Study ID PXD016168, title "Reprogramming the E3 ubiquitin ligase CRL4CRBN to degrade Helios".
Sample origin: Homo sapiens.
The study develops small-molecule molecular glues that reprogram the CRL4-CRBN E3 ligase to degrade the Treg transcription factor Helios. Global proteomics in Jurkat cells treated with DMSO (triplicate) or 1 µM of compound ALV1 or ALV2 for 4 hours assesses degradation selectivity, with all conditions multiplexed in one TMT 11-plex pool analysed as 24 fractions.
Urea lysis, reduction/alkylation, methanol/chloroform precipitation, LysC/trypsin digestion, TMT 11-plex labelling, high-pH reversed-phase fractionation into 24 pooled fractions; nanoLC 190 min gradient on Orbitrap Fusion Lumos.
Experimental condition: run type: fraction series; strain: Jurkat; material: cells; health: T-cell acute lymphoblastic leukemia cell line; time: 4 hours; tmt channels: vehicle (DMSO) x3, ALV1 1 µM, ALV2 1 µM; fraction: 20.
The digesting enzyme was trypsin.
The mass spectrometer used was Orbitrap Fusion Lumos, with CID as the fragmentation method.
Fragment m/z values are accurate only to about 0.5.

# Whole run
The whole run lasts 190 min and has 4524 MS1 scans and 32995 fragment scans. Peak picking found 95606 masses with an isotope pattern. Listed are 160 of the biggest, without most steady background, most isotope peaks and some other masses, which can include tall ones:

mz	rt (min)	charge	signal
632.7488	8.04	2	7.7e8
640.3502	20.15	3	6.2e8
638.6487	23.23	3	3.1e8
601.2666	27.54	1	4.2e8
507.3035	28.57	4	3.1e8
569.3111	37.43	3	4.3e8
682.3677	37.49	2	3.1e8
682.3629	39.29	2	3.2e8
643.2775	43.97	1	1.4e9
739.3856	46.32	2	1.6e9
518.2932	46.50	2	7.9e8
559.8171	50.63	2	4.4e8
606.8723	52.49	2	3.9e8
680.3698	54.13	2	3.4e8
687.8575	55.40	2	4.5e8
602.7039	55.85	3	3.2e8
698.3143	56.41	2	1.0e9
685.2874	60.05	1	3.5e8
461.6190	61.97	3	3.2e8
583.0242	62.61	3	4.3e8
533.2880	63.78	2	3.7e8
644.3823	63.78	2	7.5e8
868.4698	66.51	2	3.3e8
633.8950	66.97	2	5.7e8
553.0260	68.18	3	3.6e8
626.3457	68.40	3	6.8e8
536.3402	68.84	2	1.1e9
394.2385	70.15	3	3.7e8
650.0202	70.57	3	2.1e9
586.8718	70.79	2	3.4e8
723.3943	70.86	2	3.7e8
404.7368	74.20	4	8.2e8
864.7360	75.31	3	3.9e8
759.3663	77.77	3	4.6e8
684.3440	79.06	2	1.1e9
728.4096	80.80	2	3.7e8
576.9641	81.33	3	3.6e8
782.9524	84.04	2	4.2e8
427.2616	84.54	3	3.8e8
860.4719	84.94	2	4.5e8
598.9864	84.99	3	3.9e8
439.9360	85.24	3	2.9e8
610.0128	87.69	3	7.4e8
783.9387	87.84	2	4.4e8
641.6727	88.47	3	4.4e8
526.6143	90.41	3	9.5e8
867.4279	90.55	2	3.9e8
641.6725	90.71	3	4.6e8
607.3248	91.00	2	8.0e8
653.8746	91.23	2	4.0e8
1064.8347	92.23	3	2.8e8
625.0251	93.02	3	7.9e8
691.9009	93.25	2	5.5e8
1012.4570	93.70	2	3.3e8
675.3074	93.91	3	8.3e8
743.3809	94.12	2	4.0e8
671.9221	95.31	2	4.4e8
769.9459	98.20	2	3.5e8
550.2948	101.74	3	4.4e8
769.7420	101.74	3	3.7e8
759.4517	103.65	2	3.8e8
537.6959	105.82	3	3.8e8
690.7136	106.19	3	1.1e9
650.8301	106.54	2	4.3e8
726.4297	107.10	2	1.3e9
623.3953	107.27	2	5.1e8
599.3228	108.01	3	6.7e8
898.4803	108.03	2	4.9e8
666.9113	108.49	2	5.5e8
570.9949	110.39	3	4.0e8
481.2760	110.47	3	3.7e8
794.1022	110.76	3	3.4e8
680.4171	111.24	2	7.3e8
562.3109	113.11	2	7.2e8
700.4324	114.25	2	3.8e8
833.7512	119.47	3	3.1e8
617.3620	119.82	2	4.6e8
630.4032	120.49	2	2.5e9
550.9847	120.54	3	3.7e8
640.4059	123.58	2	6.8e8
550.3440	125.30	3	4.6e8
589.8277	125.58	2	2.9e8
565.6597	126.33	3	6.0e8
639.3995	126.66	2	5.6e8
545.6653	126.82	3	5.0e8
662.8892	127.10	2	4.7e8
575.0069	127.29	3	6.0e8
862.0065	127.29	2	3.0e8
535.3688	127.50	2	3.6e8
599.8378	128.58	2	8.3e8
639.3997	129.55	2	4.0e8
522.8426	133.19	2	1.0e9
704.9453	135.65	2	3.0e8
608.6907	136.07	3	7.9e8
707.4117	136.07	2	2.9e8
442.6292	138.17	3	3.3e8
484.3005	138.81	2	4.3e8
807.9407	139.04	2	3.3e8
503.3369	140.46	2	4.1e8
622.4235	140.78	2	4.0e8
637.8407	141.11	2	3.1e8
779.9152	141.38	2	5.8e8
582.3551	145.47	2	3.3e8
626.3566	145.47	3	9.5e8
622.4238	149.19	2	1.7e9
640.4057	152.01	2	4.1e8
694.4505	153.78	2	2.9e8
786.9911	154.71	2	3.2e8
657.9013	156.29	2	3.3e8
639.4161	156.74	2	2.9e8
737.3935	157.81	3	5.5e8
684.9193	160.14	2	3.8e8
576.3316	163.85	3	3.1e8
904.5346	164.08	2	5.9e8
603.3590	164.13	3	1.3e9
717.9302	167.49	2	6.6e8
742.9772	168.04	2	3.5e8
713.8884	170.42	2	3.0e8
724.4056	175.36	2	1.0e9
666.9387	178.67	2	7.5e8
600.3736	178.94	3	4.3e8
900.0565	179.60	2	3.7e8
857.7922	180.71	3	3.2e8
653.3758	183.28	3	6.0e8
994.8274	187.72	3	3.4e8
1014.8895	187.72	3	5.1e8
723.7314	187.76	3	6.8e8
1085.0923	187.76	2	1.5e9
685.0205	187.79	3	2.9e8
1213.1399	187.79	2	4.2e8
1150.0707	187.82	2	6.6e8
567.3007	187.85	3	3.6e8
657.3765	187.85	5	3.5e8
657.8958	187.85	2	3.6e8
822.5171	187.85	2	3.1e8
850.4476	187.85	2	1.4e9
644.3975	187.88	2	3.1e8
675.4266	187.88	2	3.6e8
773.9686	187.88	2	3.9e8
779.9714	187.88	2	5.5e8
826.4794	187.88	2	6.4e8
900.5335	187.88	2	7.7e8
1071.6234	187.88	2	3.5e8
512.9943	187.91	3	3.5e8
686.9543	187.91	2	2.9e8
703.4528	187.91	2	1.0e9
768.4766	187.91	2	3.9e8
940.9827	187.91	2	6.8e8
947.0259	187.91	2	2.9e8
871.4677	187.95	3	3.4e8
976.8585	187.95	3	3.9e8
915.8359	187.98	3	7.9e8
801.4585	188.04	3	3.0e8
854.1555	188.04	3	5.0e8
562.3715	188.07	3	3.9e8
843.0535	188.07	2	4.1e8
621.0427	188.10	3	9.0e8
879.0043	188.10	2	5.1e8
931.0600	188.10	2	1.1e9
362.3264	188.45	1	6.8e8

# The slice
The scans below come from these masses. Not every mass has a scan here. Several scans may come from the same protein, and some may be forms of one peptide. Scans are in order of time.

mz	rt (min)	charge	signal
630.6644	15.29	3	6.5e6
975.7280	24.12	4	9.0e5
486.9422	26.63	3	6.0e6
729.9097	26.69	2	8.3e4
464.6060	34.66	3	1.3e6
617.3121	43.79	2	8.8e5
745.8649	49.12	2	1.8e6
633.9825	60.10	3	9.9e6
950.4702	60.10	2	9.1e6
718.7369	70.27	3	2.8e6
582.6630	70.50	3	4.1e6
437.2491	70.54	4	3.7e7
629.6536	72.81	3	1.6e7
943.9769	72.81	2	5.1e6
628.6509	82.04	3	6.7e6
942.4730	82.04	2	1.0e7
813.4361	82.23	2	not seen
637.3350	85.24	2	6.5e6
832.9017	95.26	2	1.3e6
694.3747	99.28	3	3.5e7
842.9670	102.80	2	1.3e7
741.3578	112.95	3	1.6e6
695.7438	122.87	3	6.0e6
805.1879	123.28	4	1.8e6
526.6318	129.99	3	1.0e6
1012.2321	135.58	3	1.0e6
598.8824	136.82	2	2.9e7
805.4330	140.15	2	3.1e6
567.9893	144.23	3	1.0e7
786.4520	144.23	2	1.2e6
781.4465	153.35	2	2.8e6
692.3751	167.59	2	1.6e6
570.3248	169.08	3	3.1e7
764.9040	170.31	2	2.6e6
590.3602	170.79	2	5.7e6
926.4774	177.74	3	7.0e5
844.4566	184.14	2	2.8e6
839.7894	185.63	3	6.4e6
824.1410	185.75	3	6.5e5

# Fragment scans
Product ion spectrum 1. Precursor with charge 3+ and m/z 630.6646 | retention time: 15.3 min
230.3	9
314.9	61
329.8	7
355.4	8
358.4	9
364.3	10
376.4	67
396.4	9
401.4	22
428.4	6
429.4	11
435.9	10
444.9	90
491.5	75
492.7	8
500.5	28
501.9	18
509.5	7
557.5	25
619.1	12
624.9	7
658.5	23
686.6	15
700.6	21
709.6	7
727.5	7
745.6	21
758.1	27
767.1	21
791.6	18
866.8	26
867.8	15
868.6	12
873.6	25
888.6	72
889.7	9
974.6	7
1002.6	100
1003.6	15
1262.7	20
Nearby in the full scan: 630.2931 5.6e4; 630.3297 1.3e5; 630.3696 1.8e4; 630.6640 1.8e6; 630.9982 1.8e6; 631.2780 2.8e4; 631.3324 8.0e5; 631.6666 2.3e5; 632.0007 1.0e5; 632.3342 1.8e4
Peptide: [TMT6plex]-QAQTSQEPYHDK[TMT6plex]
How sure: 99%
Annotation: 314.9 -> y3²⁺, 329.8 -> b4²⁺, 358.4 -> b1, 376.4 -> y1, 396.4 -> y4²⁺, 401.4 -> a2, 428.4 -> b6-H2O²⁺, 429.4 -> b2, 444.9 -> y5²⁺, 491.5 -> y2, 492.7 -> y2+i, 500.5 -> y6-H2O²⁺, 501.9 -> b7²⁺, 509.5 -> y6²⁺, 557.5 -> b3, 624.9 -> precursor-H2O³⁺, 658.5 -> b4, 700.6 -> b10²⁺, 727.5 -> b5-H2O, 745.6 -> b5, 758.1 -> b11²⁺ or y11-H2O²⁺, 767.1 -> y11²⁺, 791.6 -> y4, 873.6 -> b6, 888.6 -> y5, 889.7 -> y5+i, 974.6 -> a7, 1002.6 -> b7, 1003.6 -> b7+i, 1262.7 -> b9

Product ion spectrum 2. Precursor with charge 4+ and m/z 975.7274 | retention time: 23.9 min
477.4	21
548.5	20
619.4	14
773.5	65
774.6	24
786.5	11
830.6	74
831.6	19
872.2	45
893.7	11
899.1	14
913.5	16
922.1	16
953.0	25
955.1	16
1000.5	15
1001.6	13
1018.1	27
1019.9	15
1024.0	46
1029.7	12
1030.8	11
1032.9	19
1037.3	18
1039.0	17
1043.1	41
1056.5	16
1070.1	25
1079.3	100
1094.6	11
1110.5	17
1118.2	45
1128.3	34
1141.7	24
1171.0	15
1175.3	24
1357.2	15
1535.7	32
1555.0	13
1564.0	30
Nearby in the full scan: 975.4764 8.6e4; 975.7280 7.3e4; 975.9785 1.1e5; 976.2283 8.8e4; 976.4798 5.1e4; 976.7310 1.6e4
Peptide: unknown

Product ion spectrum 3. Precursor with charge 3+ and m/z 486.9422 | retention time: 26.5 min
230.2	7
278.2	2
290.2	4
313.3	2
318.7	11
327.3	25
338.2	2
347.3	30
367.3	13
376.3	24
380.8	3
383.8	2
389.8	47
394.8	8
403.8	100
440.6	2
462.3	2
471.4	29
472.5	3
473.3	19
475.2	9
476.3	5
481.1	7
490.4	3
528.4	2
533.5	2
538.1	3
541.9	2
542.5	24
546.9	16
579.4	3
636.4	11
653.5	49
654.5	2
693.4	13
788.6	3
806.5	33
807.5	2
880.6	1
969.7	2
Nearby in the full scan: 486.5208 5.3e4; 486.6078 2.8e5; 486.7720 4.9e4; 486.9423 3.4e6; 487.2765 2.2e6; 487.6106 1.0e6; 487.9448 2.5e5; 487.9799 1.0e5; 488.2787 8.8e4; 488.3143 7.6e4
Peptide: [TMT6plex]-HPDGGLYNK[TMT6plex]
How sure: 99%
Annotation: 290.2 -> b3²⁺, 318.7 -> b4²⁺, 327.3 -> y3²⁺, 347.3 -> b5²⁺, 367.3 -> b1, 376.3 -> y1, 383.8 -> y4²⁺, 394.8 -> b6-H2O²⁺, 403.8 -> b6²⁺, 473.3 -> y2-NH3, 481.1 -> precursor-H2O³⁺, 490.4 -> y2, 533.5 -> b8-H2O²⁺, 542.5 -> b8²⁺, 546.9 -> y8²⁺, 579.4 -> b3, 636.4 -> b4 or y3-NH3, 653.5 -> y3, 654.5 -> y3+i, 693.4 -> b5, 788.6 -> b6-H2O, 806.5 -> b6, 807.5 -> b6+i, 880.6 -> y6

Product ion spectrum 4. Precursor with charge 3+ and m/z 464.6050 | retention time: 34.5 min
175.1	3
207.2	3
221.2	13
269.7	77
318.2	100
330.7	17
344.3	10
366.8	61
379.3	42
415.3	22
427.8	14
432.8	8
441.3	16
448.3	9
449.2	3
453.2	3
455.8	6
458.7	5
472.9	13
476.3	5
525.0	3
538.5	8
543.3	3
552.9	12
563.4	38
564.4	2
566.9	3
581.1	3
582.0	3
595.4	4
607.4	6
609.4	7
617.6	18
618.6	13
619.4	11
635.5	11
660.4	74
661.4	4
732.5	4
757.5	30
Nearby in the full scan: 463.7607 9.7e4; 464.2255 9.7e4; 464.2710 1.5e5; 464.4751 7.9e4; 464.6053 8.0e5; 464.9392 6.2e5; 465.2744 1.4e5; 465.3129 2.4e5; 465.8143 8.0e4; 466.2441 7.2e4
Peptide: [TMT6plex]-GGPPPPPPPPPR
How sure: 99%
Annotation: 175.1 -> y1, 221.2 -> b3²⁺, 269.7 -> b4²⁺, 318.2 -> b5²⁺, 330.7 -> y6²⁺, 344.3 -> b2, 366.8 -> b6²⁺, 379.3 -> y7²⁺, 415.3 -> b7²⁺, 427.8 -> y8²⁺, 441.3 -> b3, 448.3 -> y4-H2O, 449.2 -> y4-H2O+i, 476.3 -> y9²⁺, 525.0 -> y10²⁺, 538.5 -> b4, 563.4 -> y5, 564.4 -> y5+i, 607.4 -> a5, 609.4 -> b11²⁺, 635.5 -> b5, 660.4 -> y6, 661.4 -> y6+i, 732.5 -> b6, 757.5 -> y7

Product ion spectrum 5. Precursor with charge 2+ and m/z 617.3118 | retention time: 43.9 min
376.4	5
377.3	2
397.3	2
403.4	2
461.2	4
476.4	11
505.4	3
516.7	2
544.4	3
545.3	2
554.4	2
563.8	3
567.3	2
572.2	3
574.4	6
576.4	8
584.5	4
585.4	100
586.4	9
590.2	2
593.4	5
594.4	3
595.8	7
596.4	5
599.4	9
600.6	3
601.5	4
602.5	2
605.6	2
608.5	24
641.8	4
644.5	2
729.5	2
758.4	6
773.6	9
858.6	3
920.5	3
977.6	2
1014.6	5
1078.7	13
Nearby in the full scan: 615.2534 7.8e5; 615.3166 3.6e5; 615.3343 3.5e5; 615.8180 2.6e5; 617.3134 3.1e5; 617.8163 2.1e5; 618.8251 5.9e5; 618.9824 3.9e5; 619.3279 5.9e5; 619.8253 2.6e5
Peptide: [TMT6plex]-FVPAEM[Oxidation]GTH
How sure: 99%
Annotation: 377.3 -> b1, 461.2 -> y4, 476.4 -> b2, 590.2 -> y5, 608.5 -> precursor-H2O²⁺, 644.5 -> b4, 758.4 -> y7, 773.6 -> b5, 920.5 -> b6, 977.6 -> b7, 1078.7 -> b8

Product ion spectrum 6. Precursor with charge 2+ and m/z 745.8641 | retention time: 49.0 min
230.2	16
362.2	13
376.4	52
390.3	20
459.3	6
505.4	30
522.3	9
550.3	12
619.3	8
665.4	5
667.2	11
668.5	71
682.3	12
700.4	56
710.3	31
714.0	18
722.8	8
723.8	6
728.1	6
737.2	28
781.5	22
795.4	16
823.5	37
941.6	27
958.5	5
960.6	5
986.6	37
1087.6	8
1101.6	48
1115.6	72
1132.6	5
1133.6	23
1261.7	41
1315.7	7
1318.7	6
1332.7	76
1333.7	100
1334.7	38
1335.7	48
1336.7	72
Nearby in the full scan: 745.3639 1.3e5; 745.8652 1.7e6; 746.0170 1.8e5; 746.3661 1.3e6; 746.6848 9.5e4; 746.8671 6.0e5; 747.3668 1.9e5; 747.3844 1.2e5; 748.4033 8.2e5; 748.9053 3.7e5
Peptide: [TMT6plex]-C[Carbamidomethyl]C[Carbamidomethyl]C[Carbamidomethyl]IYEK[TMT6plex]
How sure: 99%
Annotation: 362.2 -> a1, 376.4 -> y1, 390.3 -> b1, 505.4 -> y2, 522.3 -> a2, 550.3 -> b2, 668.5 -> y3, 682.3 -> a3, 710.3 -> b3, 737.2 -> precursor-H2O²⁺, 781.5 -> y4, 795.4 -> a4, 823.5 -> b4, 941.6 -> y5, 958.5 -> a5, 986.6 -> b5, 1087.6 -> a6, 1101.6 -> y6, 1115.6 -> b6

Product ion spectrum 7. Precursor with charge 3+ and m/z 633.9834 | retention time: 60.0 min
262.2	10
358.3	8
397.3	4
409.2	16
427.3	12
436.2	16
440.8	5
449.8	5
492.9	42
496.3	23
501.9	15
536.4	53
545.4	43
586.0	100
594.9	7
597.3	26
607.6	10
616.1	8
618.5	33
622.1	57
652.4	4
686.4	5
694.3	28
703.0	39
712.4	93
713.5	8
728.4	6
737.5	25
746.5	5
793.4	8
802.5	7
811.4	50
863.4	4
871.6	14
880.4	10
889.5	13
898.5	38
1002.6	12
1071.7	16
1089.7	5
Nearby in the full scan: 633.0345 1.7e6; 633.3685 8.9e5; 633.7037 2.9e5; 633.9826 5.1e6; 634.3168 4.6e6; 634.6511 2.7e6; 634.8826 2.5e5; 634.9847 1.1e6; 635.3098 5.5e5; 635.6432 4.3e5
Peptide: [TMT6plex]-QPYPSSLSVDTSM[Oxidation]SR
How sure: 99%
Annotation: 262.2 -> y2, 358.3 -> b1, 397.3 -> y7-H2O²⁺, 409.2 -> y3, 427.3 -> a2, 440.8 -> y8-H2O²⁺, 449.8 -> y8²⁺, 492.9 -> b7-H2O²⁺, 496.3 -> y4, 501.9 -> b7²⁺, 536.4 -> b8-H2O²⁺, 545.4 -> b8²⁺, 586.0 -> b9-H2O²⁺, 594.9 -> b9²⁺, 597.3 -> y5, 618.5 -> b3, 652.4 -> b10²⁺, 694.3 -> y6-H2O, 703.0 -> b11²⁺, 712.4 -> y6, 713.5 -> y6+i, 737.5 -> b12-H2O²⁺, 746.5 -> b12²⁺, 793.4 -> y7-H2O, 802.5 -> b5, 811.4 -> y7, 863.4 -> b14²⁺, 871.6 -> b6-H2O, 880.4 -> y8-H2O, 889.5 -> b6, 898.5 -> y8, 1002.6 -> b7, 1071.7 -> b8-H2O, 1089.7 -> b8

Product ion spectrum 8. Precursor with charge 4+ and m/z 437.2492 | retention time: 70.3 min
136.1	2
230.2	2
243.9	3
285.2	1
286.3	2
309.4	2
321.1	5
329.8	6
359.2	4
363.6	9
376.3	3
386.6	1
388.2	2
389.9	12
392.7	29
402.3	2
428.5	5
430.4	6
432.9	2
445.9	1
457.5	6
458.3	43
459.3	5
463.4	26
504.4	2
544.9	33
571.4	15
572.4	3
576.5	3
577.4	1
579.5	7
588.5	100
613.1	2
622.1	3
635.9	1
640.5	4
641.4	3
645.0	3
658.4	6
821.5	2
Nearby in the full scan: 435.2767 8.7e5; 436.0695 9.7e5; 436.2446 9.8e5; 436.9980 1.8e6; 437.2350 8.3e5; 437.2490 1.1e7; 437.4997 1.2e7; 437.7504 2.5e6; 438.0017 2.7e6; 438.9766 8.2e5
Peptide: [TMT6plex]-EVLSYFHHQK[TMT6plex]
How sure: 99%
Annotation: 136.1 -> Y immonium, 359.2 -> b1, 363.6 -> y6³⁺, 376.3 -> y1, 389.9 -> y4²⁺, 392.7 -> y7³⁺, 458.3 -> b2, 459.3 -> b2+i, 463.4 -> y5²⁺, 544.9 -> y6²⁺, 571.4 -> b3, 572.4 -> b3+i, 579.5 -> y7-H2O²⁺, 588.5 -> y7²⁺, 622.1 -> b8²⁺, 640.5 -> b4-H2O, 645.0 -> y8²⁺, 658.4 -> b4, 821.5 -> b5

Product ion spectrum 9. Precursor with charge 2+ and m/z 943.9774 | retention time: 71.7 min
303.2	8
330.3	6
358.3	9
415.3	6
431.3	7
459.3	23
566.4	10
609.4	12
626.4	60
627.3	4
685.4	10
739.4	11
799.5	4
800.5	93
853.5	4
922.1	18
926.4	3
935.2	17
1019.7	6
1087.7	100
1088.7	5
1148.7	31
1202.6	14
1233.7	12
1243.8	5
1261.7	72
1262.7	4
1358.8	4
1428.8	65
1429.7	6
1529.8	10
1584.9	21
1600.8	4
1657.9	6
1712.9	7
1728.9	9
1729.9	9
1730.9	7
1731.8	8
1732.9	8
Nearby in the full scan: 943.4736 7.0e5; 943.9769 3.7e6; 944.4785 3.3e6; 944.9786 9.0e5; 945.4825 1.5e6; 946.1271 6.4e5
Peptide: [TMT6plex]-GATPEDFSNLPPEQR
How sure: 99%
Annotation: 303.2 -> y2, 330.3 -> a2, 358.3 -> b2, 415.3 -> y3-NH3, 431.3 -> a3, 459.3 -> b3, 609.4 -> y5-NH3, 626.4 -> y5, 627.3 -> y5+i, 685.4 -> b5, 739.4 -> y6, 800.5 -> b6, 853.5 -> y7, 935.2 -> precursor-H2O²⁺, 1087.7 -> y9, 1088.7 -> y9+i, 1148.7 -> b9, 1202.6 -> y10, 1233.7 -> a10, 1243.8 -> b10-H2O, 1261.7 -> b10, 1262.7 -> b10+i, 1358.8 -> b11, 1428.8 -> y12, 1429.7 -> y12+i, 1529.8 -> y13, 1584.9 -> b13, 1600.8 -> y14, 1712.9 -> b14

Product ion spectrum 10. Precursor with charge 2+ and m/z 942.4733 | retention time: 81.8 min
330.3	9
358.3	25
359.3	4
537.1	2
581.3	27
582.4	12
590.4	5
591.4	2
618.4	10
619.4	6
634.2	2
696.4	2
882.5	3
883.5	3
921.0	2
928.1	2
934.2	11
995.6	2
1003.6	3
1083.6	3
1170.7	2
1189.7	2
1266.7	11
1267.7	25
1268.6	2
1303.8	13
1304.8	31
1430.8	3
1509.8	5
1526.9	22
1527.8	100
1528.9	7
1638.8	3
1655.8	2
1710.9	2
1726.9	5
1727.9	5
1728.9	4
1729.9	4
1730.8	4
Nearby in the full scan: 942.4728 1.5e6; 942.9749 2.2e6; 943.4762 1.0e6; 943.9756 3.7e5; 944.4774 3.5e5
Against scan 7, the neutral mass is about 16.00 Da lighter. The peaks in common include that scan's b1 and b3. Moved by the same mass: that scan's y5 to 581.3, y6 to 696.4, y8 to 882.5.
Peptide: [TMT6plex]-QPYPSSLSVDTSMSR
How sure: 90%
Annotation: 330.3 -> a1, 358.3 -> b1, 359.3 -> b1+i, 581.3 -> y5, 582.4 -> y5+i, 590.4 -> a3, 618.4 -> b3, 696.4 -> y6, 882.5 -> y8, 995.6 -> y9, 1170.7 -> b9-H2O, 1266.7 -> y12, 1303.8 -> b10, 1509.8 -> y14-NH3, 1526.9 -> y14

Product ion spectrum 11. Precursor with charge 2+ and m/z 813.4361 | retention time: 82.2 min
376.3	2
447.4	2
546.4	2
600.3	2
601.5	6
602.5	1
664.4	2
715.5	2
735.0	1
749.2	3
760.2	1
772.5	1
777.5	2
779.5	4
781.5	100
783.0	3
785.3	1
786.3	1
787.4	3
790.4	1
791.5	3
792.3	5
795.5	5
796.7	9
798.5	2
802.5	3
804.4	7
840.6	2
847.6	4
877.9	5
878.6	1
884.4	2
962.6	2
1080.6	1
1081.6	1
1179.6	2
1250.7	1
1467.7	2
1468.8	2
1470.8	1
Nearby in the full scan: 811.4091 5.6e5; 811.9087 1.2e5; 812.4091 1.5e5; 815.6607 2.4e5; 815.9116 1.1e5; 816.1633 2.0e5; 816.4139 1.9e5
Peptide: [TMT6plex]-ATM[Oxidation]DDMGLVAK[TMT6plex]
How sure: 90%
Annotation: 376.3 -> y1, 447.4 -> y2, 546.4 -> y3, 779.5 -> b5, 804.4 -> precursor-H2O²⁺, 847.6 -> y6, 962.6 -> y7, 1080.6 -> b8, 1179.6 -> b9

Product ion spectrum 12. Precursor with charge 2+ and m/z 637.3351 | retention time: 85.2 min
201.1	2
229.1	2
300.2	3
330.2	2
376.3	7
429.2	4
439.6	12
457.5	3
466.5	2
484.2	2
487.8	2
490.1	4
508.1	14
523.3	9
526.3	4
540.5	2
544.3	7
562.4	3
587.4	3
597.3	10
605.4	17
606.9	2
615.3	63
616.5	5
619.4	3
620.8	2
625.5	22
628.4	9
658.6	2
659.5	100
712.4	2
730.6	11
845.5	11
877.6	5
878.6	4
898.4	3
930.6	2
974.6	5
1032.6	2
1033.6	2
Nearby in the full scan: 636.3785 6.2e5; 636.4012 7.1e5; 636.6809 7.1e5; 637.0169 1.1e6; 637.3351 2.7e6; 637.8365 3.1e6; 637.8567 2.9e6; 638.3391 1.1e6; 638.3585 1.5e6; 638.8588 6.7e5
Peptide: DLAEDAPWK[TMT6plex]
How sure: 99%
Annotation: 201.1 -> a2, 229.1 -> b2, 300.2 -> b3, 376.3 -> y1, 429.2 -> b4, 487.8 -> y6²⁺, 523.3 -> y7²⁺, 526.3 -> b5-H2O, 544.3 -> b5, 562.4 -> y2, 587.4 -> a6, 597.3 -> b6-H2O, 615.3 -> b6, 616.5 -> b6+i, 628.4 -> precursor-H2O²⁺, 659.5 -> y3, 712.4 -> b7, 730.6 -> y4, 845.5 -> y5, 898.4 -> b8, 974.6 -> y6

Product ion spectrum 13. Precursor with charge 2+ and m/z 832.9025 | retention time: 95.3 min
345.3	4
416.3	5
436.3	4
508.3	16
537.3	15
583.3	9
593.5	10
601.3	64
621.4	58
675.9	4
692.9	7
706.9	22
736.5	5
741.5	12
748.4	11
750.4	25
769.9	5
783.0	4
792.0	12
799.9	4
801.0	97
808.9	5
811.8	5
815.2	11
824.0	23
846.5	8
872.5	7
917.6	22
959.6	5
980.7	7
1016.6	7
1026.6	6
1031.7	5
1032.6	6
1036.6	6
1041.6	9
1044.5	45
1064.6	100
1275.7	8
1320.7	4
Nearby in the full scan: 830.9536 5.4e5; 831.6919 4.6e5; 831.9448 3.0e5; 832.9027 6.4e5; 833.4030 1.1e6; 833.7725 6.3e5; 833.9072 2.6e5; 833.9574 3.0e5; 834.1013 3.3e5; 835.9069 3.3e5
Peptide: [TMT6plex]-DYIPQAFPGGHSM[Oxidation]
How sure: 99%
Annotation: 345.3 -> b1, 508.3 -> b2, 583.3 -> y6-H2O, 593.5 -> a3, 601.3 -> y6, 621.4 -> b3, 706.9 -> b11²⁺, 741.5 -> b12-H2O²⁺, 748.4 -> y7, 750.4 -> b12²⁺, 824.0 -> precursor-H2O²⁺, 846.5 -> b5, 917.6 -> b6, 1026.6 -> y10-H2O, 1036.6 -> a7, 1044.5 -> y10, 1064.6 -> b7, 1275.7 -> b10, 1320.7 -> y12

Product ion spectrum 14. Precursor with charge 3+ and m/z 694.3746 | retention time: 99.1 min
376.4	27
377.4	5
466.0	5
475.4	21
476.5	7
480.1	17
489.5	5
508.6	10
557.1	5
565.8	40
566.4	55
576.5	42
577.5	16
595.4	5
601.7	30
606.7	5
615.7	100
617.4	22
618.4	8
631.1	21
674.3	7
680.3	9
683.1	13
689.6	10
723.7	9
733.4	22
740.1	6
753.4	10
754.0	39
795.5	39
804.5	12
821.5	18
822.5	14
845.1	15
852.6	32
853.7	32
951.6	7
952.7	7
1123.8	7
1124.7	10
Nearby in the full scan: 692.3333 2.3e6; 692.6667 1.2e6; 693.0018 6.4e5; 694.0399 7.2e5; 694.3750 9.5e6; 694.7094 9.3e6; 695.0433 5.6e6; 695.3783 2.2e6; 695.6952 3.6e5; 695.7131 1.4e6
Peptide: [TMT6plex]-GSAGDGFHGDVYLTVK[TMT6plex]
How sure: 99%
Annotation: 376.4 -> y1, 377.4 -> y1+i, 475.4 -> y2, 480.1 -> b8²⁺, 508.6 -> b9²⁺, 565.8 -> b10²⁺, 576.5 -> y3, 577.5 -> y3+i, 615.7 -> b11²⁺, 617.4 -> b5, 618.4 -> b5+i, 631.1 -> y9²⁺, 674.3 -> b6, 689.6 -> y4, 753.4 -> b13²⁺, 821.5 -> b7, 852.6 -> y5, 853.7 -> b15²⁺, 951.6 -> y6, 1123.8 -> y8

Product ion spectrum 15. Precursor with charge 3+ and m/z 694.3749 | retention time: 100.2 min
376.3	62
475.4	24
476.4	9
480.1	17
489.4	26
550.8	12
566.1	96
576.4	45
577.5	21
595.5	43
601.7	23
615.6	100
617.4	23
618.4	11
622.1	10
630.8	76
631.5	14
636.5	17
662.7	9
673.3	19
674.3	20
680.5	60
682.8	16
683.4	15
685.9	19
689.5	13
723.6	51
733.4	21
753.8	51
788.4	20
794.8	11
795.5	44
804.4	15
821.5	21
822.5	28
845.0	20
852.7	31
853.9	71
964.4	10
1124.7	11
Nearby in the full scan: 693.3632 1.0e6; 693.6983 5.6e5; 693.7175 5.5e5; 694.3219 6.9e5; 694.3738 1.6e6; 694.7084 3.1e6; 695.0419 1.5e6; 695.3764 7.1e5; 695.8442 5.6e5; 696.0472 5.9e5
The same precursor as scan 14. Shared peaks include that scan's b13²⁺, b15²⁺, y1, y2, y3, y4, y5 and y9²⁺.
Peptide: [TMT6plex]-GSAGDGFHGDVYLTVK[TMT6plex]
How sure: 99%
Annotation: 376.3 -> y1, 475.4 -> y2, 476.4 -> y2+i, 480.1 -> b8²⁺, 566.1 -> b10²⁺, 576.4 -> y3, 577.5 -> y3+i, 615.6 -> b11²⁺, 617.4 -> b5, 618.4 -> b5+i, 622.1 -> y9-H2O²⁺, 630.8 -> y9²⁺, 674.3 -> b6, 689.5 -> y4, 753.8 -> b13²⁺, 821.5 -> b7, 852.7 -> y5, 853.9 -> b15²⁺

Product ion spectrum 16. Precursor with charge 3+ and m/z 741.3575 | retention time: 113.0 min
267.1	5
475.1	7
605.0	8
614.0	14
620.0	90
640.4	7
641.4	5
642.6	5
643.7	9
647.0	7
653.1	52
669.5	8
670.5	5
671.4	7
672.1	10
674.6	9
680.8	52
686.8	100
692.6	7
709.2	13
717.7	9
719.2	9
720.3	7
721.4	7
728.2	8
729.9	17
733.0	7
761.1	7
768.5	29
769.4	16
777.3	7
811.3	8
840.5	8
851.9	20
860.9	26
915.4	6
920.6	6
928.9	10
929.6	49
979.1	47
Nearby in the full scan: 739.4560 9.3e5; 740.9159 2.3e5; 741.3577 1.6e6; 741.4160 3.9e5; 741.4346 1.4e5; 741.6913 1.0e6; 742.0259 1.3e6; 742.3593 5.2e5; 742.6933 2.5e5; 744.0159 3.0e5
Peptide: [TMT6plex]-C[Carbamidomethyl]SYQPTMEGVHTVHVTF
How sure: 35%
Annotation: 267.1 -> y2, 605.0 -> b8-H2O²⁺, 614.0 -> b8²⁺, 620.0 -> b14³⁺ or y11-H2O²⁺, 640.4 -> b3, 653.1 -> b15³⁺, 686.8 -> b16³⁺, 719.2 -> y13-H2O²⁺, 768.5 -> b4, 769.4 -> b4+i, 840.5 -> y7, 851.9 -> b13-NH3²⁺ or b13-H2O²⁺, 928.9 -> b14²⁺

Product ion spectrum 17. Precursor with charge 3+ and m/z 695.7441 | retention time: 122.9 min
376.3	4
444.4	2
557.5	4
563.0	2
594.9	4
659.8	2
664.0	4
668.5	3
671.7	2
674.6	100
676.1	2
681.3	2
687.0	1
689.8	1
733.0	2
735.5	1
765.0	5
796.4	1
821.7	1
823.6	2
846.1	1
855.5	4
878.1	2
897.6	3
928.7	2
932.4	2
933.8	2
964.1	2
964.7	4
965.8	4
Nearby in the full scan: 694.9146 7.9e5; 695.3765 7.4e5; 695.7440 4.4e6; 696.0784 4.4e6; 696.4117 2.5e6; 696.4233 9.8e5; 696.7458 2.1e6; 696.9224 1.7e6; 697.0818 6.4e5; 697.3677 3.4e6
Peptide: [TMT6plex]-TLLPNEIAIRPM[Oxidation]DK[TMT6plex]
How sure: 99%
Annotation: 376.3 -> y1, 444.4 -> b2, 557.5 -> b3, 594.9 -> y8²⁺, 676.1 -> b10²⁺, 735.5 -> y4, 765.0 -> y11²⁺, 855.5 -> b13²⁺, 897.6 -> b6

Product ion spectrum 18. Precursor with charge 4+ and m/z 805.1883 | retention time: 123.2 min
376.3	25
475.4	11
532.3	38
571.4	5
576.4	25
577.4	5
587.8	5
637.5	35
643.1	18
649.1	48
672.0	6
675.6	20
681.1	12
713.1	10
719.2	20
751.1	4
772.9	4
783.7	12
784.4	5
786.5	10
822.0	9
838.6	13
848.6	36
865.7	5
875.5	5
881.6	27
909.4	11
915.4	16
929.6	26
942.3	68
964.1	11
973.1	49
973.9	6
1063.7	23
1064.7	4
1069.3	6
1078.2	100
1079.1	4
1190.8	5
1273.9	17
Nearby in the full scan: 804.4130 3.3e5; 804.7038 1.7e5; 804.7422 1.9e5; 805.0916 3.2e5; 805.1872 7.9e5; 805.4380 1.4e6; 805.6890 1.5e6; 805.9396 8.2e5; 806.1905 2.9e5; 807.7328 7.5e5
Peptide: [TMT6plex]-QEPGEAPHVPATGAASQSPLPQYVTVK[TMT6plex]
How sure: 99%
Annotation: 376.3 -> y1, 475.4 -> y2, 532.3 -> y7²⁺, 576.4 -> y3, 577.4 -> y3+i, 587.8 -> b9²⁺, 637.5 -> y9²⁺, 675.6 -> y4, 681.1 -> y10²⁺, 751.1 -> b13²⁺, 786.5 -> b14²⁺, 822.0 -> b15²⁺, 838.6 -> y5, 865.7 -> b16²⁺, 929.6 -> b17²⁺ or y16-H2O²⁺, 964.1 -> b18-H2O²⁺, 973.1 -> b18²⁺, 1063.7 -> y7, 1064.7 -> y7+i, 1069.3 -> b20-H2O²⁺, 1078.2 -> b20²⁺, 1190.8 -> b22²⁺, 1273.9 -> y9

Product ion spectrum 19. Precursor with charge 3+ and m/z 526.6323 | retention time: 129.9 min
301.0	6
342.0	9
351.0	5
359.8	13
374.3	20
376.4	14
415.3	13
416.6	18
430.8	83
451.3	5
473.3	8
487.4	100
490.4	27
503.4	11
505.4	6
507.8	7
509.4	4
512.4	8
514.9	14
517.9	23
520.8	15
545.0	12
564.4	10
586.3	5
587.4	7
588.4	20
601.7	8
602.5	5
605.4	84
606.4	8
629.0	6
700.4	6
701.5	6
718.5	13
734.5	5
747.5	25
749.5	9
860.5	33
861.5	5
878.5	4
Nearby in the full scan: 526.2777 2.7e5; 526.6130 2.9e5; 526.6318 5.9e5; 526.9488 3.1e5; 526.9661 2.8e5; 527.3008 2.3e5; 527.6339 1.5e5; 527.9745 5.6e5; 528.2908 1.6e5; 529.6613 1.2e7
Peptide: [TMT6plex]-C[Carbamidomethyl]LPM[Oxidation]ILDNK[TMT6plex]
How sure: 99%
Annotation: 351.0 -> y4-H2O²⁺, 359.8 -> y4²⁺, 374.3 -> b4²⁺, 376.4 -> y1, 416.6 -> y5²⁺, 430.8 -> b5²⁺, 473.3 -> y2-NH3, 487.4 -> b6²⁺, 490.4 -> y2, 503.4 -> b2, 520.8 -> precursor-H2O³⁺, 545.0 -> b7²⁺, 587.4 -> y3-H2O, 588.4 -> y3-NH3, 605.4 -> y3, 606.4 -> y3+i, 701.5 -> y4-NH3, 718.5 -> y4, 747.5 -> b4, 860.5 -> b5, 861.5 -> b5+i

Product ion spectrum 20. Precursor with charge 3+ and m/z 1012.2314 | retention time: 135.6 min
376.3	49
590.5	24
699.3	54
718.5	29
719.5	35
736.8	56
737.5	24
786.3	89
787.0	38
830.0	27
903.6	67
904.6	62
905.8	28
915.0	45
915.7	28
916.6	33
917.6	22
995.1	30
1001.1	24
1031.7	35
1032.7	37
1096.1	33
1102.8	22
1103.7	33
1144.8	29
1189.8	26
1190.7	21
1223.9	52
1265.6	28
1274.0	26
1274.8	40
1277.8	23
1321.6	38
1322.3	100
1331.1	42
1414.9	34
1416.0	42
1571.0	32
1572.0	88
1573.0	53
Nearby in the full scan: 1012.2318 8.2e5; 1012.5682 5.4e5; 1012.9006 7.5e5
Peptide: [TMT6plex]-QLTTGSVVQGTLGVSTSSAQGQQTLK[TMT6plex]
How sure: 90%
Annotation: 376.3 -> y1, 590.5 -> y3, 718.5 -> y4, 736.8 -> b13²⁺, 786.3 -> b14²⁺, 903.6 -> y6, 916.6 -> b7, 917.6 -> b7+i, 1031.7 -> y7, 1102.8 -> y8, 1189.8 -> y9, 1190.7 -> y9+i, 1274.0 -> b24²⁺ or y24-H2O²⁺, 1414.9 -> b12, 1571.0 -> b14

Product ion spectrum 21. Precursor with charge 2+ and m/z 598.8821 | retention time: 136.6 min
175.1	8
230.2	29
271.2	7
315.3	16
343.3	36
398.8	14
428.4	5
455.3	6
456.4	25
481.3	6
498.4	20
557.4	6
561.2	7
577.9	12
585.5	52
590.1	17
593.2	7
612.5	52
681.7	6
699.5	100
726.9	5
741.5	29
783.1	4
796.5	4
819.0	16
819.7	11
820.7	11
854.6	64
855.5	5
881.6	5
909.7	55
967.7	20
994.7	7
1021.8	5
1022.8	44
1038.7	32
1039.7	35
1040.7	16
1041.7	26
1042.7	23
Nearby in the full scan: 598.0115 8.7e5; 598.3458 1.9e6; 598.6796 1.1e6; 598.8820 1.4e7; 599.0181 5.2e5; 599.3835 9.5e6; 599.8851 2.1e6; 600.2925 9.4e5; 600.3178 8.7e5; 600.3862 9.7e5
Peptide: [TMT6plex]-LIENPLLR
How sure: 99%
Annotation: 175.1 -> y1, 271.2 -> y2-NH3, 315.3 -> a1, 343.3 -> b1, 428.4 -> a2, 456.4 -> b2, 481.3 -> y4-NH3, 498.4 -> y4, 557.4 -> a3, 585.5 -> b3, 590.1 -> precursor-H2O²⁺, 612.5 -> y5, 699.5 -> b4, 741.5 -> y6, 796.5 -> b5, 854.6 -> y7, 855.5 -> y7+i, 881.6 -> a6, 909.7 -> b6, 994.7 -> a7, 1022.8 -> b7

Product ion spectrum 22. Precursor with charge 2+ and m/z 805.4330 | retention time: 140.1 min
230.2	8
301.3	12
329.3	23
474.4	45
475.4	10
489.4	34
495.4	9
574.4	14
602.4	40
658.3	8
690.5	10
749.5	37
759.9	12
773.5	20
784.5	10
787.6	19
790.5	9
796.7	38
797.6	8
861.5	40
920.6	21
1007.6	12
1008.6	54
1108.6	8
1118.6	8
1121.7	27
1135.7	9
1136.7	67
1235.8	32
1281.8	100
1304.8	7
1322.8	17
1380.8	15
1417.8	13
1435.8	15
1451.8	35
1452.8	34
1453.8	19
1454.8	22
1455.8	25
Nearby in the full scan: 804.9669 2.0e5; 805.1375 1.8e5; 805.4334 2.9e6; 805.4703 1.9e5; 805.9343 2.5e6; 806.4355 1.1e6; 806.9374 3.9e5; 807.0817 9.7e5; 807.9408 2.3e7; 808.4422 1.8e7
Peptide: [TMT6plex]-VC[Carbamidomethyl]LFGNSEVSLR
How sure: 99%
Annotation: 301.3 -> a1, 329.3 -> b1, 474.4 -> y4, 475.4 -> y4+i, 489.4 -> b2, 574.4 -> a3, 602.4 -> b3, 690.5 -> y6, 749.5 -> b4, 787.6 -> y7-NH3, 796.7 -> precursor-H2O²⁺, 861.5 -> y8, 920.6 -> b6, 1007.6 -> b7, 1008.6 -> y9, 1108.6 -> a8, 1118.6 -> b8-H2O, 1121.7 -> y10, 1136.7 -> b8, 1235.8 -> b9, 1281.8 -> y11, 1304.8 -> b10-H2O, 1322.8 -> b10, 1417.8 -> b11-H2O, 1435.8 -> b11

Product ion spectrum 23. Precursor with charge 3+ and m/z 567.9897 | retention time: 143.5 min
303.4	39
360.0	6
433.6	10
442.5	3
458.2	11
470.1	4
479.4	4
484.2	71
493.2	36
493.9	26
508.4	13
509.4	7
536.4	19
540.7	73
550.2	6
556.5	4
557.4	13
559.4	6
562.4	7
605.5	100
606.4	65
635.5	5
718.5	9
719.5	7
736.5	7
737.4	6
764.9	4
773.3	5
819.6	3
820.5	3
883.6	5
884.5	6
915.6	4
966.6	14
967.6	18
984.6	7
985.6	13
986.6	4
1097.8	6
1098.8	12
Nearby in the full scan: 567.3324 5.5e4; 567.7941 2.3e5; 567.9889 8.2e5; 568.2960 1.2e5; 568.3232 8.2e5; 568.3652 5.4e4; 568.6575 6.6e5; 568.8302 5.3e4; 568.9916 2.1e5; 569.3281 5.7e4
Peptide: [TMT6plex]-YEITFTLPPVHR
How sure: 99%
Annotation: 303.4 -> y5²⁺, 360.0 -> y6²⁺, 484.2 -> y8²⁺, 493.2 -> b6²⁺, 508.4 -> y4, 540.7 -> b7-H2O²⁺, 605.5 -> y5, 635.5 -> b3, 718.5 -> y6, 736.5 -> b4, 819.6 -> y7, 883.6 -> b5, 966.6 -> y8 or b6-H2O, 984.6 -> b6, 1097.8 -> b7

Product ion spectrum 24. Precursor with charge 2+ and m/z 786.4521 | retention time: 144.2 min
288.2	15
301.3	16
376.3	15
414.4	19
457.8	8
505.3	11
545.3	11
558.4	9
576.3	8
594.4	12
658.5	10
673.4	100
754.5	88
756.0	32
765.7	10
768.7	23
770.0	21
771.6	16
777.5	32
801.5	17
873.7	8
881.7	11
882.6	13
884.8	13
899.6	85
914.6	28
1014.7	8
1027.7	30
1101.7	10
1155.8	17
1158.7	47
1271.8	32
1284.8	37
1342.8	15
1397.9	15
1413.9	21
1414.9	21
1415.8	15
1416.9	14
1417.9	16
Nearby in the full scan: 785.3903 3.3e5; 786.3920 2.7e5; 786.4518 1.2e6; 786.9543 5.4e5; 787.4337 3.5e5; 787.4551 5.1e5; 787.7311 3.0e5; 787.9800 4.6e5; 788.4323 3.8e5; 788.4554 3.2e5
Peptide: [TMT6plex]-ALGSDQLLQELR
How sure: 99%
Annotation: 288.2 -> y2, 301.3 -> b1, 414.4 -> b2, 457.8 -> b7²⁺, 545.3 -> y4, 558.4 -> b4, 658.5 -> y5, 673.4 -> b5, 754.5 -> y6-NH3, 771.6 -> y6, 777.5 -> precursor-H2O²⁺, 801.5 -> b6, 882.6 -> y7-NH3, 899.6 -> y7, 914.6 -> b7, 1014.7 -> y8, 1027.7 -> b8, 1101.7 -> y9, 1155.8 -> b9, 1158.7 -> y10, 1271.8 -> y11, 1284.8 -> b10, 1397.9 -> b11

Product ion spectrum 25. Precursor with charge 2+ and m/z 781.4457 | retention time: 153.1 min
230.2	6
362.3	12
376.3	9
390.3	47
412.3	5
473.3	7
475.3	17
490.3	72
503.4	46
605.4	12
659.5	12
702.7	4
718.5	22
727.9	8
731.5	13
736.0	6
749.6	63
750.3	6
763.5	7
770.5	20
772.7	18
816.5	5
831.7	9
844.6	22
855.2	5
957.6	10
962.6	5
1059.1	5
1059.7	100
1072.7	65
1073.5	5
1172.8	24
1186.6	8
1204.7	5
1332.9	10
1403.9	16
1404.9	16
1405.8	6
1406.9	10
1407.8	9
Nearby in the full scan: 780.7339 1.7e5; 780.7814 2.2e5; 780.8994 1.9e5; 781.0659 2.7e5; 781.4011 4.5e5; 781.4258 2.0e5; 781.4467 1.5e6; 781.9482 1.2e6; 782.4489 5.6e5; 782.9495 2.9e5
Relative to scan 19, this peptide measures about 16.00 Da lighter. The peaks in common include scan 19's b2, y1, y2, y3 and y4. Moved by the same mass: that scan's b4 to 731.5, b5 to 844.6.
Peptide: [TMT6plex]-C[Carbamidomethyl]LPMILDNK[TMT6plex]
How sure: 99%
Annotation: 362.3 -> a1, 376.3 -> y1, 390.3 -> b1, 475.3 -> a2, 490.3 -> y2, 503.4 -> b2, 605.4 -> y3, 718.5 -> y4, 731.5 -> b4, 772.7 -> precursor-H2O²⁺, 816.5 -> a5, 831.7 -> y5, 844.6 -> b5, 957.6 -> b6, 962.6 -> y6, 1059.7 -> y7, 1072.7 -> b7, 1073.5 -> b7+i, 1172.8 -> y8, 1186.6 -> b8

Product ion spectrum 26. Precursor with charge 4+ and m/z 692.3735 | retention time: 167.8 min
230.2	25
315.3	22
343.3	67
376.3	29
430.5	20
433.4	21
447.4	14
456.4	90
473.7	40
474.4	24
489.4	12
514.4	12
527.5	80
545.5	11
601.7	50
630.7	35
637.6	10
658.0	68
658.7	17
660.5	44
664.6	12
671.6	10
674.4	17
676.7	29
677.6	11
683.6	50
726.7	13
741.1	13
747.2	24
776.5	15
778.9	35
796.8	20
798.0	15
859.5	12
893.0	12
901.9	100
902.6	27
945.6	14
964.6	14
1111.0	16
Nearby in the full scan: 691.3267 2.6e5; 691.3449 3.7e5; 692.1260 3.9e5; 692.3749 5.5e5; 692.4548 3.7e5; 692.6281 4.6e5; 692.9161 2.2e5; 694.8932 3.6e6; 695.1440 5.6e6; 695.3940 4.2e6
Peptide: [TMT6plex]-QGVYVTSPLVNNFTMHSDLGK[TMT6plex] with an M+1 precursor
How sure: 80%
Alternative assignments: [TMT6plex]-QGVYVTSPLVN[Deamidated]NFTMHSDLGK[TMT6plex] (10%); [TMT6plex]-QGVYVTSPLVNN[Deamidated]FTMHSDLGK[TMT6plex] (10%)
Annotation, assuming the first: 376.3 -> y1, 433.4 -> y2, 514.4 -> b3, 601.7 -> y14³⁺, 630.7 -> y15³⁺, 637.6 -> b10²⁺, 747.2 -> y11²⁺, 776.5 -> b5, 796.8 -> y12²⁺, 859.5 -> b6-H2O, 901.9 -> y14²⁺, 964.6 -> b7, 1111.0 -> b18²⁺

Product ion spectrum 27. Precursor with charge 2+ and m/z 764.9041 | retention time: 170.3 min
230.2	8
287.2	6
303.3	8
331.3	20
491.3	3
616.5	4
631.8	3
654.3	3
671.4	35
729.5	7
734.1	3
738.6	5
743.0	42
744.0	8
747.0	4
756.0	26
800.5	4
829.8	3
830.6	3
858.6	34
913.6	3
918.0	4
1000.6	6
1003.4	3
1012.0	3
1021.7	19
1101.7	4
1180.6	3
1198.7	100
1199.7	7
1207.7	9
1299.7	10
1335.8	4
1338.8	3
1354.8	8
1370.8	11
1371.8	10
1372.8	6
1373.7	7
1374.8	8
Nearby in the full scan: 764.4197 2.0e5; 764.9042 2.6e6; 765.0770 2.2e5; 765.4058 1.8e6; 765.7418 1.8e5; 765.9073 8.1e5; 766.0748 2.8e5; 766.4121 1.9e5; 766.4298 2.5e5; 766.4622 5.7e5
Peptide: [TMT6plex]-TPTSIEYWFR
How sure: 99%
Annotation: 303.3 -> a1, 331.3 -> b1, 491.3 -> y3-NH3, 616.5 -> b4, 654.3 -> y4-NH3, 671.4 -> y4, 729.5 -> b5, 756.0 -> precursor-H2O²⁺, 800.5 -> y5, 830.6 -> a6, 858.6 -> b6, 913.6 -> y6, 1000.6 -> y7, 1021.7 -> b7, 1101.7 -> y8, 1180.6 -> y9-H2O, 1198.7 -> y9, 1199.7 -> y9+i, 1207.7 -> b8, 1354.8 -> b9

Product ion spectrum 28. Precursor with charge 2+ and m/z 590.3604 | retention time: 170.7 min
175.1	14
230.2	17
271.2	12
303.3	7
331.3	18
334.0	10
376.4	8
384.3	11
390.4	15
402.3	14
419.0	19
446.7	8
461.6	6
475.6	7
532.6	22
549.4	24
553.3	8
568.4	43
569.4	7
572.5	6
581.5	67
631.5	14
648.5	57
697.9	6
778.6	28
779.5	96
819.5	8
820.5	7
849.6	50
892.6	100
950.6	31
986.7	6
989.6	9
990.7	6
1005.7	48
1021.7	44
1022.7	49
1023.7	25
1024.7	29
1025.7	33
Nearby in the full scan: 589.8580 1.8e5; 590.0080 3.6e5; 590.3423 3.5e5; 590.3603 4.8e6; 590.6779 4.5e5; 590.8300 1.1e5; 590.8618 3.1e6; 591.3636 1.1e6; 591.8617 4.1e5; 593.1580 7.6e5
Peptide: [TMT6plex]-TAFVMLLR
How sure: 99%
Annotation: 175.1 -> y1, 271.2 -> y2-NH3, 303.3 -> a1, 331.3 -> b1, 384.3 -> b2-H2O, 402.3 -> b2, 532.6 -> y4, 549.4 -> b3, 581.5 -> precursor-H2O²⁺, 631.5 -> y5, 648.5 -> b4, 778.6 -> y6, 779.5 -> b5, 849.6 -> y7, 892.6 -> b6, 1005.7 -> b7

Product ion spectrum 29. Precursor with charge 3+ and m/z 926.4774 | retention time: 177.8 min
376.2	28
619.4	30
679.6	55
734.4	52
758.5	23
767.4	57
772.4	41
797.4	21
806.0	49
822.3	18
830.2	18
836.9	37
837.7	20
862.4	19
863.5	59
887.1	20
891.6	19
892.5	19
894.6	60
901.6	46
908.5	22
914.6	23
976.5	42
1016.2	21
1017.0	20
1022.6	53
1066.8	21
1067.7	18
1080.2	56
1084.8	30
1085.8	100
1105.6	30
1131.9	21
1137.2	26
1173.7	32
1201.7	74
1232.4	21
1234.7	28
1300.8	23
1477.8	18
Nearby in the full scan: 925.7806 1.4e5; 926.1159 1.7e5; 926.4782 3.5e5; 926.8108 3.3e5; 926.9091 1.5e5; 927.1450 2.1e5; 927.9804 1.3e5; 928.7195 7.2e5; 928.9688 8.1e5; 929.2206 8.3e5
Peptide: K[TMT6plex]IEDLTELEGWEELEDNEK[TMT6plex]
How sure: 55%
Alternative assignments: [TMT6plex]-KIEDLTELEGWEELEDNEK[TMT6plex] (45%)
Annotation, assuming the first: 376.2 -> y1, 619.4 -> y3, 679.6 -> b10²⁺, 734.4 -> y4, 772.4 -> b11²⁺, 836.9 -> b12²⁺, 863.5 -> y5, 901.6 -> b13²⁺, 976.5 -> y6, 1022.6 -> b15²⁺, 1080.2 -> b16²⁺, 1105.6 -> y7, 1137.2 -> b17²⁺, 1201.7 -> b18²⁺, 1234.7 -> y8, 1300.8 -> b9, 1477.8 -> y10

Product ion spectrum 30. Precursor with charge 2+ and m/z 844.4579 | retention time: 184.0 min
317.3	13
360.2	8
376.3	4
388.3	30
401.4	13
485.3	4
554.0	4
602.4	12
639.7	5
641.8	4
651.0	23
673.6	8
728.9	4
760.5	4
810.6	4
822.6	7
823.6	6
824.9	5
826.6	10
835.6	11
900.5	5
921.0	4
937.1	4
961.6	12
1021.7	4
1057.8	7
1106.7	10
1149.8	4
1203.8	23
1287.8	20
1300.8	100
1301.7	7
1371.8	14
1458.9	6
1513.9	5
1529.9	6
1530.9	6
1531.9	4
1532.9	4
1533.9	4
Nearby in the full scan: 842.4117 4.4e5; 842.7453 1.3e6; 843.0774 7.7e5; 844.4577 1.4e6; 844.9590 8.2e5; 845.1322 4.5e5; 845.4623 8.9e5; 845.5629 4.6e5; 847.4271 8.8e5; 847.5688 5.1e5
Peptide: [TMT6plex]-SAPPPMNFTDLLR
How sure: 99%
Annotation: 317.3 -> b1, 360.2 -> a2, 388.3 -> b2, 401.4 -> y3, 485.3 -> b3, 554.0 -> y9²⁺, 602.4 -> y10²⁺, 651.0 -> y11²⁺, 810.6 -> b6, 835.6 -> precursor-H2O²⁺, 1106.7 -> y9, 1203.8 -> y10, 1287.8 -> b10, 1300.8 -> y11, 1301.7 -> y11+i, 1371.8 -> y12, 1513.9 -> b12

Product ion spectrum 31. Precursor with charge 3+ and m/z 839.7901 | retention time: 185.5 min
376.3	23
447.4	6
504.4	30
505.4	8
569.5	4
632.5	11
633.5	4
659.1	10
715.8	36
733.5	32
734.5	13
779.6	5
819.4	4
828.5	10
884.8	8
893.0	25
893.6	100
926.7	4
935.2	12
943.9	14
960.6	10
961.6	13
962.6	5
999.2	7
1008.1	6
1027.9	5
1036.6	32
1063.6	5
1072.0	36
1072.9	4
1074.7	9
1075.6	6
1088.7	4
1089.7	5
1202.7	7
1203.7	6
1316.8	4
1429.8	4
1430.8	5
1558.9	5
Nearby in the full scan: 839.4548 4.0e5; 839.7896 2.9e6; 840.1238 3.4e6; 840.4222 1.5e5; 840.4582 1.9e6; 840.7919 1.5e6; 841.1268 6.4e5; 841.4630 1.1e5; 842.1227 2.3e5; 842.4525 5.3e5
Peptide: [TMT6plex]-SAQGC[Carbamidomethyl]DLLQNLQNITQGAK[TMT6plex]
How sure: 99%
Annotation: 376.3 -> y1, 447.4 -> y2, 504.4 -> y3, 505.4 -> y3+i, 632.5 -> y4, 633.5 -> y4+i, 715.8 -> b11²⁺, 733.5 -> y5, 734.5 -> y5+i, 828.5 -> y6-H2O, 893.0 -> b14²⁺ or y14²⁺, 943.9 -> b15²⁺, 960.6 -> y7, 961.6 -> b7, 962.6 -> b7+i, 1074.7 -> b8, 1075.6 -> b8+i, 1088.7 -> y8, 1202.7 -> b9, 1316.8 -> b10, 1429.8 -> b11, 1430.8 -> b11+i

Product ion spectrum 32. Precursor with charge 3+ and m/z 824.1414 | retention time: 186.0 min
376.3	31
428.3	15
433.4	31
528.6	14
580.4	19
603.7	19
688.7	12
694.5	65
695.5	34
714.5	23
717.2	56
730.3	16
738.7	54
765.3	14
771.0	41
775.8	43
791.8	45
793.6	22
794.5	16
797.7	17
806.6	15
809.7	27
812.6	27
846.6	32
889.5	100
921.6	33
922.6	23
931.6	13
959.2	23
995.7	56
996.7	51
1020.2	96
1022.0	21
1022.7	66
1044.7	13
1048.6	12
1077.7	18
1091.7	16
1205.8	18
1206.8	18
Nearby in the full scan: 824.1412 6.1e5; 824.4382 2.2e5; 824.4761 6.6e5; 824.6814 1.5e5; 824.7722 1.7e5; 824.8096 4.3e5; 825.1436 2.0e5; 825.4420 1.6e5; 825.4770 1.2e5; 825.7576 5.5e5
Peptide: [TMT6plex]-IANPIAGEPISTGVQVNFGK[TMT6plex]
How sure: 99%
Annotation: 376.3 -> y1, 433.4 -> y2, 528.6 -> b3, 580.4 -> y3, 603.7 -> b10²⁺, 688.7 -> b12-H2O²⁺, 694.5 -> y4, 695.5 -> y4+i, 717.2 -> b13-H2O²⁺, 738.7 -> y12²⁺, 775.8 -> b14²⁺, 793.6 -> y5, 889.5 -> b16²⁺, 921.6 -> y6, 922.6 -> y6+i, 995.7 -> b8, 1077.7 -> y8, 1205.8 -> b10

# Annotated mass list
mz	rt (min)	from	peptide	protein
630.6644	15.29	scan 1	[TMT6plex]-QAQTSQEPYHDK[TMT6plex]	LEF1
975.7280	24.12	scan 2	unknown	-
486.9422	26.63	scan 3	[TMT6plex]-HPDGGLYNK[TMT6plex]	LEF1
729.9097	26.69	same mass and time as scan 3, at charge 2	[TMT6plex]-HPDGGLYNK[TMT6plex]	LEF1
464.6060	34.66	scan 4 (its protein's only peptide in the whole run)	[TMT6plex]-GGPPPPPPPPPR	MLLT1 (rests on one peptide)
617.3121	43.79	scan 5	[TMT6plex]-FVPAEM[Oxidation]GTH	FLNA
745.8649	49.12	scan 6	[TMT6plex]-C[Carbamidomethyl]C[Carbamidomethyl]C[Carbamidomethyl]IYEK[TMT6plex]	PPP1R11
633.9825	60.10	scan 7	[TMT6plex]-QPYPSSLSVDTSM[Oxidation]SR	LEF1
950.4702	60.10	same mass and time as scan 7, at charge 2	[TMT6plex]-QPYPSSLSVDTSM[Oxidation]SR	LEF1
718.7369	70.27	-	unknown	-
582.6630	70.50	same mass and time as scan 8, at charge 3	[TMT6plex]-EVLSYFHHQK[TMT6plex]	NCAPG2
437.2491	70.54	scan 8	[TMT6plex]-EVLSYFHHQK[TMT6plex]	NCAPG2
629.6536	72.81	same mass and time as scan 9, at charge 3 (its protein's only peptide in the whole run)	[TMT6plex]-GATPEDFSNLPPEQR	FNBP1 (rests on one peptide)
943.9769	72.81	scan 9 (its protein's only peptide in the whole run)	[TMT6plex]-GATPEDFSNLPPEQR	FNBP1 (rests on one peptide)
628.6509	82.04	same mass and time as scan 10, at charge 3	[TMT6plex]-QPYPSSLSVDTSMSR	LEF1
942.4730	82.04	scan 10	[TMT6plex]-QPYPSSLSVDTSMSR	LEF1
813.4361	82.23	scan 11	[TMT6plex]-ATM[Oxidation]DDMGLVAK[TMT6plex]	PPP2R3B
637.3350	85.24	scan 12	DLAEDAPWK[TMT6plex]	FLNA (or a close relative)
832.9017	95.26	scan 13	[TMT6plex]-DYIPQAFPGGHSM[Oxidation]	LIG3
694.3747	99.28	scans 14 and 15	[TMT6plex]-GSAGDGFHGDVYLTVK[TMT6plex]	LIG3
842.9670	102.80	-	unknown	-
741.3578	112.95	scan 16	[TMT6plex]-C[Carbamidomethyl]SYQPTMEGVHTVHVTF (only a guess)	FLNA, if the peptide is right
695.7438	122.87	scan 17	[TMT6plex]-TLLPNEIAIRPM[Oxidation]DK[TMT6plex]	KNL1
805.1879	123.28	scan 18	[TMT6plex]-QEPGEAPHVPATGAASQSPLPQYVTVK[TMT6plex]	YEATS2
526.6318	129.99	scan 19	[TMT6plex]-C[Carbamidomethyl]LPM[Oxidation]ILDNK[TMT6plex]	NCAPG2
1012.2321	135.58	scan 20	[TMT6plex]-QLTTGSVVQGTLGVSTSSAQGQQTLK[TMT6plex]	YEATS2
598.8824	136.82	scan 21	[TMT6plex]-LIENPLLR	SHCBP1
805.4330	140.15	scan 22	[TMT6plex]-VC[Carbamidomethyl]LFGNSEVSLR	MOCS1
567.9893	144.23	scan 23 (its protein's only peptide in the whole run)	[TMT6plex]-YEITFTLPPVHR	ADISSP (rests on one peptide)
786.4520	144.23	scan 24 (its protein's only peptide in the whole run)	[TMT6plex]-ALGSDQLLQELR	MAP4K1 (rests on one peptide)
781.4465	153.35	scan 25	[TMT6plex]-C[Carbamidomethyl]LPMILDNK[TMT6plex]	NCAPG2
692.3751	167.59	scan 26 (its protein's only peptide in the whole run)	[TMT6plex]-QGVYVTSPLVNNFTMHSDLGK[TMT6plex] with an M+1 precursor (uncertain)	VPS37A (rests on one peptide)
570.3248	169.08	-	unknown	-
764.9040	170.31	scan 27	[TMT6plex]-TPTSIEYWFR	PPP2R3B
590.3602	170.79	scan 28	[TMT6plex]-TAFVMLLR	NCAPG2
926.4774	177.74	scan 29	K[TMT6plex]IEDLTELEGWEELEDNEK[TMT6plex] (site uncertain)	LIG3
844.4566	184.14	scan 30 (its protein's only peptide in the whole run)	[TMT6plex]-SAPPPMNFTDLLR	SPTY2D1 (rests on one peptide)
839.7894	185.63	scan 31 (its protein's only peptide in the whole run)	[TMT6plex]-SAQGC[Carbamidomethyl]DLLQNLQNITQGAK[TMT6plex]	NOCT (rests on one peptide)
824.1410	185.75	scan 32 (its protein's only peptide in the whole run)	[TMT6plex]-IANPIAGEPISTGVQVNFGK[TMT6plex]	ATMIN (rests on one peptide)

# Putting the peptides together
- Scans 1, 3, 7 and 10: 3 peptides of Lymphoid enhancer-binding factor 1 (LEF1, Q9UJU2). These scans cover residues 75-86, 96-104 and 227-241 of its 399 residues.
- Scans 5 and 12: 2 peptides of Filamin-A (FLNA, P21333). These scans cover residues 34-42 and 2202-2210 of its 2647 residues. 1 of the peptides could also come from a close relative. Scan 16 may belong here too.
- Scans 8, 19, 25 and 28: 3 peptides of Condensin-2 complex subunit G2 (NCAPG2, Q86XI2). These scans cover residues 165-172, 308-317 and 443-451 of its 1143 residues.
- Scans 11 and 27: 2 peptides of Serine/threonine-protein phosphatase 2A regulatory subunit B'' subunit beta (PPP2R3B, Q9Y5P8). These scans cover residues 160-170 and 389-398 of its 575 residues.
- Scans 13, 14, 15 and 29: 3 peptides of DNA ligase 3 (LIG3, P49916). These scans cover residues 156-174, 293-308 and 543-555 of its 1009 residues.
- Scans 18 and 20: 2 peptides of YEATS domain-containing protein 2 (YEATS2, Q9ULM3). These scans cover residues 593-619 and 875-900 of its 1422 residues.